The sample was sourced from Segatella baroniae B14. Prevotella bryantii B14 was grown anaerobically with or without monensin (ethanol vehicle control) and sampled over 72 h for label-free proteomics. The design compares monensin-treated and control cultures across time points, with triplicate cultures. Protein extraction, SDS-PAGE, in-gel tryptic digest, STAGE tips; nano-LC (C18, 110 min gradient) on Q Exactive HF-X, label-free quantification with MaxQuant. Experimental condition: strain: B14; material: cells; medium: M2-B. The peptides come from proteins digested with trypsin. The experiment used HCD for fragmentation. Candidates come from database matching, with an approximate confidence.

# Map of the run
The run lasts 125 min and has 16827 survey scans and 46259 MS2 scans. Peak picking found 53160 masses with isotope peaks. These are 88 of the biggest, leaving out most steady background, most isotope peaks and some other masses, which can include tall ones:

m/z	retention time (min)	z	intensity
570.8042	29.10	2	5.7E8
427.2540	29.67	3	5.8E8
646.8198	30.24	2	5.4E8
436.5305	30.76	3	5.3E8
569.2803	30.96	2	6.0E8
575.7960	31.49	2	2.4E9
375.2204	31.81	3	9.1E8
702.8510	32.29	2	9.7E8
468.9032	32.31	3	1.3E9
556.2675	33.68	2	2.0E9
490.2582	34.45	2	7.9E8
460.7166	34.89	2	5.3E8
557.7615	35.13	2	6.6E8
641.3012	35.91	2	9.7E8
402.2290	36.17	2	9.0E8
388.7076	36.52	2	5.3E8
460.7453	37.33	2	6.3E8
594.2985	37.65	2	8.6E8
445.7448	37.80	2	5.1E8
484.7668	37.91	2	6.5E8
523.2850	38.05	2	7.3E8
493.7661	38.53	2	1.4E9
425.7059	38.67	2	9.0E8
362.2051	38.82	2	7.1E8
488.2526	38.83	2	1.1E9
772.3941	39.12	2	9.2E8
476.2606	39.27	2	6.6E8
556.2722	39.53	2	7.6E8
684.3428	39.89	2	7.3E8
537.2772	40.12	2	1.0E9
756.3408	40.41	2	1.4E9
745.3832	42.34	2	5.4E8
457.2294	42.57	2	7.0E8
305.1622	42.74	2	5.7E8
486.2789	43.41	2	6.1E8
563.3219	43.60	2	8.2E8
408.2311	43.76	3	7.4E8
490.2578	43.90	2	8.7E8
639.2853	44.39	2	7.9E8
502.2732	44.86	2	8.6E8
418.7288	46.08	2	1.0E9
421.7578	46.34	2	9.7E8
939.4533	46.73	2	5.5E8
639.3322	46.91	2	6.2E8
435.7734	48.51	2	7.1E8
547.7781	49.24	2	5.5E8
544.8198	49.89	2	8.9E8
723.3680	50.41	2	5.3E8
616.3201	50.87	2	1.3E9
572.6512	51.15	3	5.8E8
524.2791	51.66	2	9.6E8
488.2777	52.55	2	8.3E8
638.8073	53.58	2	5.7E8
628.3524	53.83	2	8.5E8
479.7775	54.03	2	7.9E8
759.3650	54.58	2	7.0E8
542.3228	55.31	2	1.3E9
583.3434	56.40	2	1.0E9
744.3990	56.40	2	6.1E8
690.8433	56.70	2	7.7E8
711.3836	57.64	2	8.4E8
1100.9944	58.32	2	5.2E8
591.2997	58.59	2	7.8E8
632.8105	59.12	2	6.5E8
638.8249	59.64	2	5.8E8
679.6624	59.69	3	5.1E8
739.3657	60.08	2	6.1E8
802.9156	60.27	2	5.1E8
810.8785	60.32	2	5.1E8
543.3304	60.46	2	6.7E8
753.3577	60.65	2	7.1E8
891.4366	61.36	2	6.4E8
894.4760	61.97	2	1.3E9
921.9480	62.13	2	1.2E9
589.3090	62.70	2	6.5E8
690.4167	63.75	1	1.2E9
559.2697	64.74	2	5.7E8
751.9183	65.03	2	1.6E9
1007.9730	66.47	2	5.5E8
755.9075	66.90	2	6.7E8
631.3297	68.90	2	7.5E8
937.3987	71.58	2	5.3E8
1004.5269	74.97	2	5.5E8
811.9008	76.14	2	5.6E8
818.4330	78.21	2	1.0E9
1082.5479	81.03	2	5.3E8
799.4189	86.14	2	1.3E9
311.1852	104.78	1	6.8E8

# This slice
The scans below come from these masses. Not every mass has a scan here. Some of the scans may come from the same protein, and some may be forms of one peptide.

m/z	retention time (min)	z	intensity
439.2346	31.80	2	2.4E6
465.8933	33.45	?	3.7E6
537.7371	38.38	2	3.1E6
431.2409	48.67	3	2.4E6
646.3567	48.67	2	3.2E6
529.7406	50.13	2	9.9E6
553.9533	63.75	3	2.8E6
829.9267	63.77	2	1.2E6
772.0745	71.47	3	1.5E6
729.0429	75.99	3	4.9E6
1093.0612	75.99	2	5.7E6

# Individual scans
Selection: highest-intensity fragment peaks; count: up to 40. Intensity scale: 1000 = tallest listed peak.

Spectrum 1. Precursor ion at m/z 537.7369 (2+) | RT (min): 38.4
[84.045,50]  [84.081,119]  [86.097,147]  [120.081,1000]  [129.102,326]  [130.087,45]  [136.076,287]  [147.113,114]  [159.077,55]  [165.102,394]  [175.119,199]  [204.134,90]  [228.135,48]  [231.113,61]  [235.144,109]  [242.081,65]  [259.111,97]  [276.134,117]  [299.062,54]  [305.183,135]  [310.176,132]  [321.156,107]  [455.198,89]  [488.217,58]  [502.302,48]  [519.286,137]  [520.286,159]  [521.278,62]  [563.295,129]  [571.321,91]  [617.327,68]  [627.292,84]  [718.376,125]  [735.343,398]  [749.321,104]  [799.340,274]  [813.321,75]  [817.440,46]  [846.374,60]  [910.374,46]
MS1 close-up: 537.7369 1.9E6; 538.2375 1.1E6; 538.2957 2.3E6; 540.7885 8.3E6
Fragment matches: imm. Q-NH3 at 84.045, imm. F at 120.081, y1 at 175.119, b2-NH3 at 259.111, b2 at 276.134, y8-H2O++ at 455.198, y5-CH4SO at 563.295, y5 at 627.292, y7-CH4SO at 735.343, y7 at 799.340, y8-NH3 at 910.374
Putative IDs:
1) FQGDGM(+15.99)TFR (0.90)

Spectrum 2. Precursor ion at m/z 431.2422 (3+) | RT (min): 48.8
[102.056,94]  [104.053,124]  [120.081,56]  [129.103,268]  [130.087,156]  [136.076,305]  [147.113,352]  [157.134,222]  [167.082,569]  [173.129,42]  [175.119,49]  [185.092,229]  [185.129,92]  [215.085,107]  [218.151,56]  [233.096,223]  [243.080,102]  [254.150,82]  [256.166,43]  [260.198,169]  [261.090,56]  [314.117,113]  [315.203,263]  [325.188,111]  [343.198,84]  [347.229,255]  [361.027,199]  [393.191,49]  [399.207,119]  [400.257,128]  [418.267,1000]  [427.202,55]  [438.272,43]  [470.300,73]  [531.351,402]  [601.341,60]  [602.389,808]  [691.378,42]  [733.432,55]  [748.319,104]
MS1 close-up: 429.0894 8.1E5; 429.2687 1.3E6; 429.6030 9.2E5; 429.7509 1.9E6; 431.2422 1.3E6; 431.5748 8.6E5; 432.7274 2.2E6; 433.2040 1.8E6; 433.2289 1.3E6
Fragment matches: imm. E at 102.056, imm. M at 104.053, y1-H2O at 129.103, y1-NH3 at 130.087, imm. Y at 136.076, y1 at 147.113, y2 at 218.151, y3 at 315.203, b4 at 470.300, b5 at 601.341, y6 at 691.378
Putative IDs:
1) KVEIMYNVPAK (0.99)
Another precursor seems to contribute: EMAIASIK, charge 2, m/z 431.74; its peaks: y2 at 260.198, b2 at 261.090, y3 at 347.229, y4 at 418.267, y5 at 531.351, y6 at 602.389, y7 at 733.432

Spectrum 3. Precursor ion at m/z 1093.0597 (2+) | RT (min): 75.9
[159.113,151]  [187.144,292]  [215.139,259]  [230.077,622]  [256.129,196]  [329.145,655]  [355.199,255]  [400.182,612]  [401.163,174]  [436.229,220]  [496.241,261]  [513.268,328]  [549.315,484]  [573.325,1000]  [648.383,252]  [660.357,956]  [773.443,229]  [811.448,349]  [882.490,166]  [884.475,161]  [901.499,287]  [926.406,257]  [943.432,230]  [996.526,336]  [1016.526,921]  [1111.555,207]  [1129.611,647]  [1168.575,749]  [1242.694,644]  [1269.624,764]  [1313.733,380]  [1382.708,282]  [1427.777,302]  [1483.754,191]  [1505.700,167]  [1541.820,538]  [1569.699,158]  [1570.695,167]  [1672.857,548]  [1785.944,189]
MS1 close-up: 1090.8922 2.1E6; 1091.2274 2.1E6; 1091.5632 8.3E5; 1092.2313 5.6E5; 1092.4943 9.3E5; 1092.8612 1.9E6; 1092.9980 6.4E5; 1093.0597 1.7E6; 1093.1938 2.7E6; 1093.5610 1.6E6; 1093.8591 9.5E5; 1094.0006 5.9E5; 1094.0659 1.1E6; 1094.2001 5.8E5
Fragment matches: b2 at 230.077, b3 at 329.145, b4 at 400.182, b5-NH3 at 496.241, b5 at 513.268, y5 at 573.325, y6 at 660.357, y7 at 773.443, y8-NH3 at 884.475, y8 at 901.499, b9-NH3 at 926.406, b9 at 943.432, y9 at 1016.526, y10 at 1129.611, y11 at 1242.694, y12 at 1313.733, y13 at 1427.777, y14 at 1541.820, y15 at 1672.857, y16 at 1785.944
Putative IDs:
1) DNVALMNNALIDQISPETVK (0.99)

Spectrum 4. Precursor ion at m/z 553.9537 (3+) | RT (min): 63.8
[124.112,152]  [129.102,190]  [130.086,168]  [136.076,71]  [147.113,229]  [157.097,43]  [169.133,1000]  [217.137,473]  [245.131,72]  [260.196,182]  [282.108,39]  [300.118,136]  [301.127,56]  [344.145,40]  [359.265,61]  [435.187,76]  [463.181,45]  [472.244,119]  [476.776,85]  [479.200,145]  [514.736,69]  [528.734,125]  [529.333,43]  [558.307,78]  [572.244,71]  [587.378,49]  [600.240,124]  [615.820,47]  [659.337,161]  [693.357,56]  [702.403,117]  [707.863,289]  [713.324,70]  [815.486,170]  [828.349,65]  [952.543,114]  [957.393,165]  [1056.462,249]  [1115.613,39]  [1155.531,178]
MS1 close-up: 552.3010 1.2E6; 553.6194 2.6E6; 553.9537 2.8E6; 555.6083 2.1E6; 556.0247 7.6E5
Fragment matches: y1-H2O at 129.102, y1-NH3 at 130.086, imm. Y at 136.076, y1 at 147.113, a2 at 217.137, b2 at 245.131, y2 at 260.196, int PSD-H2O at 282.108, int PSD at 300.118, int YH at 301.127, int DEV at 344.145, y3 at 359.265, int PSDY at 463.181, y12+++ at 472.244, y8++ at 476.776, y9++ at 558.307, y5 at 587.378, int PSDYH at 600.240, y10++ at 615.820, y11++ at 659.337, y6 at 702.403, y12++ at 707.863, int PSDYHL at 713.324, y7 at 815.486, y8 at 952.543, y9 at 1115.613
Putative IDs:
1) LMPSDYHLDEVVIK isolated at M+1 (0.99)

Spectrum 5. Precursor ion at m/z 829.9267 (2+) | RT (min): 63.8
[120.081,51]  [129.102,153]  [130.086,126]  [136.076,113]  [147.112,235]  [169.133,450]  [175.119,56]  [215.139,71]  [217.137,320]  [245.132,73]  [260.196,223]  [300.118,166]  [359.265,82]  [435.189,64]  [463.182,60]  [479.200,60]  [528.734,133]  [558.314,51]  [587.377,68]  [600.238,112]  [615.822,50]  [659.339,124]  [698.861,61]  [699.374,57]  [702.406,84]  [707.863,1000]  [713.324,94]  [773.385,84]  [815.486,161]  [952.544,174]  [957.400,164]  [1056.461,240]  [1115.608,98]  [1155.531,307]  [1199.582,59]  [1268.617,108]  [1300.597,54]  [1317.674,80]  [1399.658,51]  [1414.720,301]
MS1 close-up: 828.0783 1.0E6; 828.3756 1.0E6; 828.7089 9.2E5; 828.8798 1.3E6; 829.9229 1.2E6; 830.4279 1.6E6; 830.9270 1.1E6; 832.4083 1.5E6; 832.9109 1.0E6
Fragment matches: y1-H2O at 129.102, y1-NH3 at 130.086, imm. Y at 136.076, y1 at 147.112, a2 at 217.137, b2 at 245.132, y2 at 260.196, int PSD at 300.118, y3 at 359.265, int PSDY at 463.182, y9++ at 558.314, y5 at 587.377, int PSDYH at 600.238, y10++ at 615.822, y11++ at 659.339, y12-H2O++ at 698.861, y6 at 702.406, y12++ at 707.863, int PSDYHL at 713.324, y13++ at 773.385, y7 at 815.486, y8 at 952.544, y9 at 1115.608, b11 at 1300.597, y11 at 1317.674, b12 at 1399.658, y12 at 1414.720
Putative IDs:
1) LMPSDYHLDEVVIK (0.99)

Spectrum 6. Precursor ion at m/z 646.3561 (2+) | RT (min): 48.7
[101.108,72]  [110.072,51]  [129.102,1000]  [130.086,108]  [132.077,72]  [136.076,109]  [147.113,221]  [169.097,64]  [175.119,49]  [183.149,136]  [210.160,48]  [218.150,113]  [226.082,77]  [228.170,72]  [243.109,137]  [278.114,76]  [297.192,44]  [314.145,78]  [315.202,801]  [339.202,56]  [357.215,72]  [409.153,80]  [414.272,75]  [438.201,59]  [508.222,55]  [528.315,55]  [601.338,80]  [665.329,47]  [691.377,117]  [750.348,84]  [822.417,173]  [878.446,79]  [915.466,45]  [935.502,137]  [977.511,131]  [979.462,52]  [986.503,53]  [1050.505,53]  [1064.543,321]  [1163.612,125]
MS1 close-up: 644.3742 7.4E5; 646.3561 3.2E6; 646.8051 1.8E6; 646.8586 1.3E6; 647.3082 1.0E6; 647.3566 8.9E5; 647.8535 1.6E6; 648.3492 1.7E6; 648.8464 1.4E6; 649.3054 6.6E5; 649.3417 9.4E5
The same neutral mass as scan 2, at another charge and at about the same time. Shared peaks include that scan's b5, y1, y2, y3 and y6.
Fragment matches: a1 at 101.108, y1-H2O at 129.102, y1-NH3 at 130.086, imm. Y at 136.076, y1 at 147.113, int PA at 169.097, b2-H2O at 210.160, y2 at 218.150, b2 at 228.170, int YN at 278.114, y3-H2O at 297.192, y3 at 315.202, b3-H2O at 339.202, b3 at 357.215, int MYN at 409.153, y4 at 414.272, int MYNV at 508.222, y5 at 528.315, b5 at 601.338, y6 at 691.377, y7 at 822.417, b7 at 878.446, y8 at 935.502, b8 at 977.511, y9 at 1064.543, y10 at 1163.612
Putative IDs:
1) KVEIMYNVPAK (0.99)

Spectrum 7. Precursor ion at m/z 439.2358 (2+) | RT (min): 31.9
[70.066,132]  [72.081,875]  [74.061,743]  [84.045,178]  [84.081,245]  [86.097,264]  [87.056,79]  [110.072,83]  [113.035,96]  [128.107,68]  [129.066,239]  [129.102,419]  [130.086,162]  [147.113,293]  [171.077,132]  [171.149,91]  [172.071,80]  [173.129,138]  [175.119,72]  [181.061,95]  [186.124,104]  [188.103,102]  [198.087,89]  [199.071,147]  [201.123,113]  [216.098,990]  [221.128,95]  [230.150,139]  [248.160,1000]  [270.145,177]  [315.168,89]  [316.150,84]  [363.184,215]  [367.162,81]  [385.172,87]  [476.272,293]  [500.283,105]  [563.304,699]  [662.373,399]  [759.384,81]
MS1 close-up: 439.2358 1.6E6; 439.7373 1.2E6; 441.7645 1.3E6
Fragment matches: imm. V at 72.081, a1 at 74.061, imm. K-NH3 at 84.081, imm. L/I at 86.097, imm. N at 87.056, y1-H2O at 129.102, y1-NH3 at 130.086, y1 at 147.113, int SL-CO at 173.129, a2 at 188.103, b2-H2O at 198.087, b2-NH3 at 199.071, int SL at 201.123, b2 at 216.098, y2-H2O at 230.150, y2 at 248.160, b3 at 315.168, int SLD at 316.150, y3 at 363.184, b4-NH3 at 385.172, y4 at 476.272, y5 at 563.304, y6 at 662.373, y7-NH3 at 759.384
Putative IDs:
1) TNVSLDTK (0.99)

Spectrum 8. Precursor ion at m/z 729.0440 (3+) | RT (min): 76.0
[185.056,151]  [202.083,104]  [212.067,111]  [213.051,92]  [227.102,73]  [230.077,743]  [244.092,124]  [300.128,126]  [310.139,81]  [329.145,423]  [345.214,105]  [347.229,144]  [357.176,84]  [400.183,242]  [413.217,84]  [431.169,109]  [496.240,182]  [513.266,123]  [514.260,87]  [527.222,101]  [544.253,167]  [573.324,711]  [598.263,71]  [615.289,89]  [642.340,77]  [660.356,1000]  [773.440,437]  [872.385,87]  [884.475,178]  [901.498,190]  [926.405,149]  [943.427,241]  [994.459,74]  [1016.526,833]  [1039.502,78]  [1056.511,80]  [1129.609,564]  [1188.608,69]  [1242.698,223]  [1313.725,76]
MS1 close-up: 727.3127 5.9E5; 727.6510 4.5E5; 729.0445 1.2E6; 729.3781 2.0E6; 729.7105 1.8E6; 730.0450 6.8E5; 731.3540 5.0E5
The same neutral mass as scan 3, in a different charge state and at about the same time. The peaks in common include scan 3's y5, y6, y7, y8, y9, y10, y11 and y12.
Fragment matches: a2 at 202.083, b2-H2O at 212.067, b2-NH3 at 213.051, int PE at 227.102, b2 at 230.077, int DQ at 244.092, int NNA at 300.128, b3 at 329.145, y3 at 347.229, int IDQ at 357.176, b4 at 400.183, int NNAL at 413.217, int MNNA at 431.169, b5-NH3 at 496.240, b5 at 513.266, y5 at 573.324, y6-H2O at 642.340, y6 at 660.356, y7 at 773.440, b8 at 872.385, y8-NH3 at 884.475, y8 at 901.498, b9-NH3 at 926.405, b9 at 943.427, y9 at 1016.526, b10 at 1056.511, y10 at 1129.609, y11 at 1242.698, y12 at 1313.725
Putative IDs:
1) DNVALMNNALIDQISPETVK (0.99)

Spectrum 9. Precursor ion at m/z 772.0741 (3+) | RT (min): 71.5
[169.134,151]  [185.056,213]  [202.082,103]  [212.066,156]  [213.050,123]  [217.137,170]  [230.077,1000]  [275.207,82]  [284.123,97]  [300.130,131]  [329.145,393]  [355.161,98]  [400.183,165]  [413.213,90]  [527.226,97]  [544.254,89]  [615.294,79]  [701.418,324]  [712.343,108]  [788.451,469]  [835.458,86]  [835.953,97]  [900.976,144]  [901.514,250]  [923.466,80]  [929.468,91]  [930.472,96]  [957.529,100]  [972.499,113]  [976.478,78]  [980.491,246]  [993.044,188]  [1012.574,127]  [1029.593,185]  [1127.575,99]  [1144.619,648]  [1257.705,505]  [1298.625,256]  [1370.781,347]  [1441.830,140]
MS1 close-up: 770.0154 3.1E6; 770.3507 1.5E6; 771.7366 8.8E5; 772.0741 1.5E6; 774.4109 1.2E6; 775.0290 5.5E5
Fragment matches: a2 at 202.082, b2-H2O at 212.066, b2-NH3 at 213.050, b2 at 230.077, y2 at 275.207, int NNA at 300.130, b3 at 329.145, b4 at 400.183, int NNAL at 413.213, y6 at 701.418, y7 at 788.451, y15++ at 835.458, y15++ 13C at 835.953, y16++ at 900.976, y17++ at 957.529, y18++ at 993.044, y9-NH3 at 1012.574, y9 at 1029.593, y10 at 1144.619, y11 at 1257.705, y12 at 1370.781, y13 at 1441.830
Putative IDs:
1) DNVALMNNALIDQISPETVKK isolated at M+1 (0.99)

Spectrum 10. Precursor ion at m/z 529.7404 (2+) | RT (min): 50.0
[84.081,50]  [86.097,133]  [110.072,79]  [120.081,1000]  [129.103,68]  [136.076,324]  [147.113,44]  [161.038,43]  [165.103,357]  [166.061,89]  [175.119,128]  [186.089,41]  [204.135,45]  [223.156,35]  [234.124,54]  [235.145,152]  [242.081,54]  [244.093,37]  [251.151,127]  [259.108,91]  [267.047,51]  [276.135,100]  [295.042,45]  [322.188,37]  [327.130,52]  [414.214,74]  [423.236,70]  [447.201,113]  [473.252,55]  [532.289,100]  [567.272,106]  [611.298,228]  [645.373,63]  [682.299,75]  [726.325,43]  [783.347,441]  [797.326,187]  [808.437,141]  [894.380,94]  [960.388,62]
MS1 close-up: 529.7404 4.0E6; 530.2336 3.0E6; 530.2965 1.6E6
Compared with scan 1, this peptide measures about 15.99 Da lighter. Shared peaks include scan 1's b2 and y1. Moved by the same mass: scan 1's y5 to 611.298, y7 to 783.347.
Fragment matches: imm. F at 120.081, y1 at 175.119, int QG at 186.089, b2-NH3 at 259.108, b2 at 276.135, y2 at 322.188, y3 at 423.236, y8-H2O++ at 447.201, y5 at 611.298, y6 at 726.325, y7 at 783.347, y8-NH3 at 894.380
Putative IDs:
1) FQGDGMTFR (0.99)
Another precursor seems to contribute: VYDDGMGFR, charge 2, m/z 530.23; its peaks: y5 at 567.272, y6 at 682.299, y7 at 797.326, y8 at 960.388

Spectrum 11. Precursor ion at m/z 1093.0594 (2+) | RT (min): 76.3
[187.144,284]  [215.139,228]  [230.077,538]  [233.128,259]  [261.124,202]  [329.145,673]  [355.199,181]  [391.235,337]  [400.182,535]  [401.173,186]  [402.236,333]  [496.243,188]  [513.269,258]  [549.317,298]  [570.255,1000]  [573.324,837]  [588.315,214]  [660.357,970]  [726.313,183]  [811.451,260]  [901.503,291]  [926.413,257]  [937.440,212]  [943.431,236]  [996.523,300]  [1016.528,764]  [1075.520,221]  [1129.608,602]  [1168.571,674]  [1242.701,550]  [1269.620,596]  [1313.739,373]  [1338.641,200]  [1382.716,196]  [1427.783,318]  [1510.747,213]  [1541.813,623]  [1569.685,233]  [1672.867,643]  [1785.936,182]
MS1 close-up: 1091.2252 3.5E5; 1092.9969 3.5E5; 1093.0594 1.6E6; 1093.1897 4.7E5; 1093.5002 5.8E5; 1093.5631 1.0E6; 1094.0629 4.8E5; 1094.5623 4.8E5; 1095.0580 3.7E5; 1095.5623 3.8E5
The same precursor as scan 3 and at about the same time. Shared peaks include scan 3's y9, y10, y11, y12, y13, y14, y15 and y16.
Fragment matches: b2 at 230.077, b3 at 329.145, b4 at 400.182, b5-NH3 at 496.243, b5 at 513.269, y5 at 573.324, y6 at 660.357, y8 at 901.503, b9-NH3 at 926.413, b9 at 943.431, y9 at 1016.528, y10 at 1129.608, y11 at 1242.701, y12 at 1313.739, y13 at 1427.783, y14 at 1541.813, y15 at 1672.867, y16 at 1785.936
Putative IDs:
1) DNVALMNNALIDQISPETVK (0.99)

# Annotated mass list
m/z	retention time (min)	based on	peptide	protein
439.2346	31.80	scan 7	TNVSLDTK	Outer membrane protein beta-barrel domain-containing protein (D8DUG8)
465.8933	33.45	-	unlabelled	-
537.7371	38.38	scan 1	FQGDGM(+15.99)TFR	Outer membrane protein beta-barrel domain-containing protein (D8DUG8)
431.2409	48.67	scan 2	KVEIMYNVPAK	Outer membrane protein beta-barrel domain-containing protein (D8DUG8)
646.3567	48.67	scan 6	KVEIMYNVPAK	Outer membrane protein beta-barrel domain-containing protein (D8DUG8)
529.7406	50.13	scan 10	FQGDGMTFR	Outer membrane protein beta-barrel domain-containing protein (D8DUG8)
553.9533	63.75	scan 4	LMPSDYHLDEVVIK isolated at M+1	Outer membrane protein beta-barrel domain-containing protein (D8DUG8)
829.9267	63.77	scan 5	LMPSDYHLDEVVIK	Outer membrane protein beta-barrel domain-containing protein (D8DUG8)
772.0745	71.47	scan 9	DNVALMNNALIDQISPETVKK isolated at M+1	Outer membrane protein beta-barrel domain-containing protein (D8DUG8)
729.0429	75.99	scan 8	DNVALMNNALIDQISPETVK	Outer membrane protein beta-barrel domain-containing protein (D8DUG8)
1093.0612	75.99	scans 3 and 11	DNVALMNNALIDQISPETVK	Outer membrane protein beta-barrel domain-containing protein (D8DUG8)

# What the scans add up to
- Scans 1, 2, 3, 4, 5, 6, 7, 8, 9, 10 and 11: 6 peptides of Outer membrane protein beta-barrel domain-containing protein (PBR_0448, D8DUG8, Segatella baroniae). These scans cover residues 92-114, 172-202 and 241-248 of its 745 residues.